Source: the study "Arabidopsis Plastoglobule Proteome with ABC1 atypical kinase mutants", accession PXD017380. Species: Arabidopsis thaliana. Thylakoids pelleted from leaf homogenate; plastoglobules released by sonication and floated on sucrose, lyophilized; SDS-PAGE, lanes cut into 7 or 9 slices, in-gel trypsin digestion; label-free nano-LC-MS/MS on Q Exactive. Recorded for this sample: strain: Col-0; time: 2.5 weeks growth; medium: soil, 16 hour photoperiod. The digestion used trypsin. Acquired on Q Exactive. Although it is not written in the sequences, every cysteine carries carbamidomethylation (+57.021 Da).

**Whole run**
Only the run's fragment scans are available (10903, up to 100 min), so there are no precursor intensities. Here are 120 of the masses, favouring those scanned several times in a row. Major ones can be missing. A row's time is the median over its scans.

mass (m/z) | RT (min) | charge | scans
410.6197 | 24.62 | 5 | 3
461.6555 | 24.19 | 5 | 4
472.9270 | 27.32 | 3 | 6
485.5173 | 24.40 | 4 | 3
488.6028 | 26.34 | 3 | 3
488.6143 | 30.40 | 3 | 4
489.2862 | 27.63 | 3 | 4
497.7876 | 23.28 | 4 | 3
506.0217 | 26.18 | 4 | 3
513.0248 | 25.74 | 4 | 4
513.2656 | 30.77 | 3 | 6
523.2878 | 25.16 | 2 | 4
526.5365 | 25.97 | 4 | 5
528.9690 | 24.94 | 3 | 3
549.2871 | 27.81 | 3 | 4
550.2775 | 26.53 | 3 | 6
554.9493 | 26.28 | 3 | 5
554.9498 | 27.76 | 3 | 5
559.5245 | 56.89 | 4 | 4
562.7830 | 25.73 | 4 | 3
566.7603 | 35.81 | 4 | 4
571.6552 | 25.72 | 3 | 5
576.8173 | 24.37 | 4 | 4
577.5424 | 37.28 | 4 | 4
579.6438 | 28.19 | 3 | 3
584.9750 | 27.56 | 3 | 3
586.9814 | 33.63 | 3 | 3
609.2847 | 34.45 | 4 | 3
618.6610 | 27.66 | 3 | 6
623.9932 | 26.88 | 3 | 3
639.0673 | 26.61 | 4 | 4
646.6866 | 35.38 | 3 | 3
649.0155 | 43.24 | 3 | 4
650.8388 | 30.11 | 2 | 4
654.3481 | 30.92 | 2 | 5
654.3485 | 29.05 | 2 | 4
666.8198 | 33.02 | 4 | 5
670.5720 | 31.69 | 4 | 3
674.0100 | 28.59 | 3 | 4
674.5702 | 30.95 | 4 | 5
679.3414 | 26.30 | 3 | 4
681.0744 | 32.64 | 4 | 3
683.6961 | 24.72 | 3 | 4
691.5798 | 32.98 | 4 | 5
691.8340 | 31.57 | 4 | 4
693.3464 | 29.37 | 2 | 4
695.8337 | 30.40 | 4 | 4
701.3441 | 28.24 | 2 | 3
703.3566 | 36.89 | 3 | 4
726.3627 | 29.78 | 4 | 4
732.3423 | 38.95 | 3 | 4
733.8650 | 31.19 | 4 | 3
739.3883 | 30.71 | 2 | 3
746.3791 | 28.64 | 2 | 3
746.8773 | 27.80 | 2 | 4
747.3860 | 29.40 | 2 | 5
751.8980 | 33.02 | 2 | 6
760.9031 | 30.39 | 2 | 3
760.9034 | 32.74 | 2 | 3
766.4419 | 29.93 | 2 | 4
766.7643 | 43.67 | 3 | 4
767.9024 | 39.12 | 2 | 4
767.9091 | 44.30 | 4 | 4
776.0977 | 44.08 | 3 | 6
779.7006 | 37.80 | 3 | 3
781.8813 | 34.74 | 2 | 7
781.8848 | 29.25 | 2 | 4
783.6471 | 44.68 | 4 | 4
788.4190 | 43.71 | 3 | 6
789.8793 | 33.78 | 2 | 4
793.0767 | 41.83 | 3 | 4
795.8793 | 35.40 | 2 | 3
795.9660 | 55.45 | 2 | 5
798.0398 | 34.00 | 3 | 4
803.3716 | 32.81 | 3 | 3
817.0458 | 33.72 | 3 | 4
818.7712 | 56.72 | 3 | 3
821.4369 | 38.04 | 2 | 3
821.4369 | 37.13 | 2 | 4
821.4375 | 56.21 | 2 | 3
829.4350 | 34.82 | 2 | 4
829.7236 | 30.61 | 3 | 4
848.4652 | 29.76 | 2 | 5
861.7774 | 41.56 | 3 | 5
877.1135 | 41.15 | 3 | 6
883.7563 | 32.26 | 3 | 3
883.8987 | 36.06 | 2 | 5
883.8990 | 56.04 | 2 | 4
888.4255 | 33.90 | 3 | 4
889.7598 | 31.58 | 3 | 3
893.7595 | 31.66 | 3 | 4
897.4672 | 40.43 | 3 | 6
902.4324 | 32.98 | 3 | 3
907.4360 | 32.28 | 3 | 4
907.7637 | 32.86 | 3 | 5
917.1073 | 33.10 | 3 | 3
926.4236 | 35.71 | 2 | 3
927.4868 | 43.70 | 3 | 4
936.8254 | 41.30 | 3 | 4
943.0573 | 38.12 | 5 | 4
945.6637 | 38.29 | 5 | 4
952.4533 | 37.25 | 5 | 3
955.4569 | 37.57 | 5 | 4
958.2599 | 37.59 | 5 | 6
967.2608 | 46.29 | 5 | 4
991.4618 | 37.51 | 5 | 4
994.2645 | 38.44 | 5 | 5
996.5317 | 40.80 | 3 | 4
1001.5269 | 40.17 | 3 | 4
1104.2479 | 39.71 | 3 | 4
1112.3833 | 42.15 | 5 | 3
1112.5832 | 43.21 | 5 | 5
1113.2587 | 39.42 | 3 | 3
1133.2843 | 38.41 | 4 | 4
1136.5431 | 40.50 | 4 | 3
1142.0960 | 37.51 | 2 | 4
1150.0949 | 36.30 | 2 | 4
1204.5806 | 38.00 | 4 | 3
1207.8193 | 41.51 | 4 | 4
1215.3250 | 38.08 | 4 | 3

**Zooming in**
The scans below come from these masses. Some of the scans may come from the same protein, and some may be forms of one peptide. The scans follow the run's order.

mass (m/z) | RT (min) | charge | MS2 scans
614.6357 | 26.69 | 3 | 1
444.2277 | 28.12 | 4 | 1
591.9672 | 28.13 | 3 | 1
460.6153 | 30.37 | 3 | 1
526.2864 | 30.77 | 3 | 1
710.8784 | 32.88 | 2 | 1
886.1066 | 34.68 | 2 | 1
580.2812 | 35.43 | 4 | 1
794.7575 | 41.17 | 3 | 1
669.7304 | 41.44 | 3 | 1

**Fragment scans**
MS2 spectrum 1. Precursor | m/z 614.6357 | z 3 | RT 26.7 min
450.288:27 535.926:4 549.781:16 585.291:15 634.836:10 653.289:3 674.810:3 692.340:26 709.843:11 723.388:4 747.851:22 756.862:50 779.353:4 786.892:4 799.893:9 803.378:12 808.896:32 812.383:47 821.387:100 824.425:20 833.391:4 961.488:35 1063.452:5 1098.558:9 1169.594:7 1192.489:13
Fragment assignments: 450.29: y3 | 549.78: y9++ | 585.29: y10++ | 634.84: y11++ | 692.34: y12++ | 723.39: y6 | 747.85: y13-H2O++ | 756.86: y13++ | 812.38: y14-H2O++ | 821.39: y14++ | 824.43: y7 | 961.49: y8 | 1098.56: y9 | 1169.59: y10
Putative IDs:
  SLEEDVAHHTTGDFRK (99%)

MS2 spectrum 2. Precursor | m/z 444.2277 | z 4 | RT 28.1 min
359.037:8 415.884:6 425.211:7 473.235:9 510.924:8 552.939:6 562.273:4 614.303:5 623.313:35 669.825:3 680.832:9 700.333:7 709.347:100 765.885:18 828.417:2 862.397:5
Fragment assignments: 415.88: y10+++ | 425.21: y3 | 473.24: y12+++ | 510.92: y13+++ | 562.27: y4 | 614.30: y10-H2O++ | 623.31: y10++ | 680.83: y11++ | 700.33: y12-H2O++ | 709.35: y12++ | 765.89: y13++ | 862.40: y7
Putative IDs:
  VGSIGDNRLGGWHSYR (90%)

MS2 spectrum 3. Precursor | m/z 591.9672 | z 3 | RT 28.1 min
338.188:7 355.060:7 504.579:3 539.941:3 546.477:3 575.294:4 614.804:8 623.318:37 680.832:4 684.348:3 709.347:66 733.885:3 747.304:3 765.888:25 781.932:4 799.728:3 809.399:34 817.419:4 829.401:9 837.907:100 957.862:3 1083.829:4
Same neutral mass as scan 2, in a different charge state and at about the same time. Shared peaks include scan 2's y10++, y11++, y12++ and y13++.
Fragment assignments: 338.19: y2 | 539.94: y14+++ | 614.80: y10-NH3++ | 623.32: y10++ | 680.83: y11++ | 709.35: y12++ | 765.89: y13++ | 809.40: y14++ | 829.40: y15-NH3++ | 837.91: y15++
Putative IDs:
  VGSIGDNRLGGWHSYR (90%)

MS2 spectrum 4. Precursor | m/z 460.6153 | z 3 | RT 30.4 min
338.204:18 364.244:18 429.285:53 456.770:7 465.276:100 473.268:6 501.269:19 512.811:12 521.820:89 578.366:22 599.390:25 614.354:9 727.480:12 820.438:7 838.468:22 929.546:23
Fragment assignments: 338.20: b3 | 364.24: y7++ | 429.29: y4 | 456.77: y9-NH3++ | 465.28: y9++ | 512.81: y10-H2O++ | 521.82: y10++ | 578.37: y11++ | 599.39: y6 | 727.48: y7 | 838.47: b8 | 929.55: y9
Putative IDs:
  (-17.03)-QLIISDKGLPGKK (99%)

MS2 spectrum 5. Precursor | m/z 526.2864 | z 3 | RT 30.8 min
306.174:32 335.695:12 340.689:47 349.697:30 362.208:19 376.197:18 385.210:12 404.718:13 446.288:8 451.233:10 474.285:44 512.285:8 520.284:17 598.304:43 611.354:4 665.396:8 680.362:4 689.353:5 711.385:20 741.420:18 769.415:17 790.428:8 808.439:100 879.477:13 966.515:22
Fragment assignments: 306.17: b5++ | 340.69: b6-H2O++ | 349.70: b6++ | 385.21: b7++ | 404.72: y6++ | 446.29: a4 | 451.23: y3 | 474.29: b4 | 520.28: precursor-H2O+++ | 598.30: y4 | 611.35: b5 | 680.36: b6-H2O | 711.39: y5 | 741.42: a7 | 769.42: b7 | 790.43: y6-H2O | 808.44: y6 | 879.48: y7 | 966.52: y8
Putative IDs:
  RVFAHSAPIFFER (99%)

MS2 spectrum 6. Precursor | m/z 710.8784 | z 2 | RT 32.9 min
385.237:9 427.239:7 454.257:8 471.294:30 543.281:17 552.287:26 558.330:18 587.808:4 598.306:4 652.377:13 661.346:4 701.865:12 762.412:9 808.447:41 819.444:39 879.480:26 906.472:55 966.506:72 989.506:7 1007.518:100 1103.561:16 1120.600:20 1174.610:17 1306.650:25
Against scan 5, the neutral mass is about 156.10 Da lighter. Shared peaks include that scan's y4, y6, y7 and y8.
Fragment assignments: 543.28: y9-H2O++ | 552.29: y9++ | 587.81: y10++ | 598.31: y4 | 661.35: y11++ | 701.87: precursor-H2O++ | 808.45: y6 | 879.48: y7 | 966.51: y8 | 1103.56: y9 | 1174.61: y10
Putative IDs:
  VFAHSAPIFFER (99%)
Further peaks fit a co-eluting peptide: IGEITSGGFSPNLK, 2+, precursor 710.38. Ions: 471.29: y4 | 558.33: y5 | 819.44: y8 | 906.47: y9 | 1007.52: y10

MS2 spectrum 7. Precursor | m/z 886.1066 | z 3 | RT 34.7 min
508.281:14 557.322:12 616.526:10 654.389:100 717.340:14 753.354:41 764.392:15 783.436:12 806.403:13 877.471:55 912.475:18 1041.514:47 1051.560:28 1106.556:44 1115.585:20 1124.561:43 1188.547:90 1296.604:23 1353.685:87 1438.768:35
Fragment assignments: 508.28: internal-PPEAL | 557.32: y5 | 654.39: y6 | 764.39: b6 | 783.44: y7 | 877.47: b7 | 912.48: y8 | 1041.51: y9 | 1051.56: b9 | 1124.56: y10-CH4SO | 1188.55: y10 | 1353.69: b13
Putative IDs:
  TTIREYLSSTGSGIM(+15.99)EEEPPEALK isolated at M+2 (90%)

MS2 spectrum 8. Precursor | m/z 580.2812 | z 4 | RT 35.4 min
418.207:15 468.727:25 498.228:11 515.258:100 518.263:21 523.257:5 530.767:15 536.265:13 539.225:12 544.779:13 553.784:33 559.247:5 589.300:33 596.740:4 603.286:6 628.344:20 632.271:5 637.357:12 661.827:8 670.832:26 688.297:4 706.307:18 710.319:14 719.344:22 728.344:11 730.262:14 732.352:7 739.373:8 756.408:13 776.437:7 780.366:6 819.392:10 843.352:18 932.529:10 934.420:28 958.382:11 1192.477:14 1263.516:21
Fragment assignments: nothing assigned
Putative IDs: unidentified

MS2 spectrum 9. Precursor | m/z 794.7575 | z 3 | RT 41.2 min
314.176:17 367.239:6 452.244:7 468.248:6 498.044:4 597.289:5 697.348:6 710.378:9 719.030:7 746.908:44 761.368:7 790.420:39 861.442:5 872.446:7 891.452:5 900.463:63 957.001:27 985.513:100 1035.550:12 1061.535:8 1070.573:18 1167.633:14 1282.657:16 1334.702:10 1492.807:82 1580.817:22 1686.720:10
Fragment assignments: 314.18: b3 | 452.24: b5-H2O | 468.25: y4 | 597.29: y5 | 710.38: y6 | 746.91: y13++ | 790.42: y14++ | 872.45: b9-H2O | 891.45: y16-H2O++ | 900.46: y16++ | 957.00: y17++ | 985.51: y18++ | 1070.57: y20++ | 1167.63: y10 | 1282.66: y11 | 1492.81: y13
Putative IDs:
  ELAVGLGYSPLDSKELLESFSK (99%)

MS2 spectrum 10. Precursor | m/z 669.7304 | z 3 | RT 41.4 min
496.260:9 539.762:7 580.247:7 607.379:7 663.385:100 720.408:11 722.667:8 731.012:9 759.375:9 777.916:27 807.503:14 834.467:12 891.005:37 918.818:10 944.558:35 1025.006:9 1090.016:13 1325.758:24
Fragment assignments: 607.38: y5 | 663.39: y12++ | 720.41: y13++ | 777.92: y14++ | 807.50: y7 | 834.47: y15++ | 891.01: y16++ | 944.56: y8 | 1325.76: y12
Putative IDs:
  LLLLDNPGNIHSISFLLK (90%)

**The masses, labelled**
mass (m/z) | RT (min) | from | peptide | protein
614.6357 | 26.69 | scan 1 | SLEEDVAHHTTGDFRK | ANN1
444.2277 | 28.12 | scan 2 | VGSIGDNRLGGWHSYR | NAD(P)-binding Rossmann-fold superfamily protein (A0A1P8B7H4)
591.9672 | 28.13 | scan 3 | VGSIGDNRLGGWHSYR | NAD(P)-binding Rossmann-fold superfamily protein (A0A1P8B7H4)
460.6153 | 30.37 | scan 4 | (-17.03)-QLIISDKGLPGKK | SKL2
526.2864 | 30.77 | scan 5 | RVFAHSAPIFFER | Uncharacterized protein (F4JKZ9)
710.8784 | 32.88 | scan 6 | VFAHSAPIFFER | Uncharacterized protein (F4JKZ9)
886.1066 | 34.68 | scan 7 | TTIREYLSSTGSGIM(+15.99)EEEPPEALK isolated at M+2 | Uncharacterized protein (F4JKZ9)
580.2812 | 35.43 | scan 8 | unassigned | -
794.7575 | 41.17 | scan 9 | ELAVGLGYSPLDSKELLESFSK | SKL2
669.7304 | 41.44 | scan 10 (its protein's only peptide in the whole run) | LLLLDNPGNIHSISFLLK | S-adenosyl-L-methionine-dependent methyltransferases superfamily protein (A0A654GDJ5) (rests on one peptide)

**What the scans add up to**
- Scans 4 and 9: 2 peptides of Probable inactive shikimate kinase like 2, chloroplastic (SKL2, O82290). These scans cover residues 204-225 and 342-354 of its 387 residues.
- Scans 5, 6 and 7: 3 peptides of Uncharacterized protein (DL4070W, F4JKZ9). These scans cover residues 109-121 and 261-284 of its 289 residues.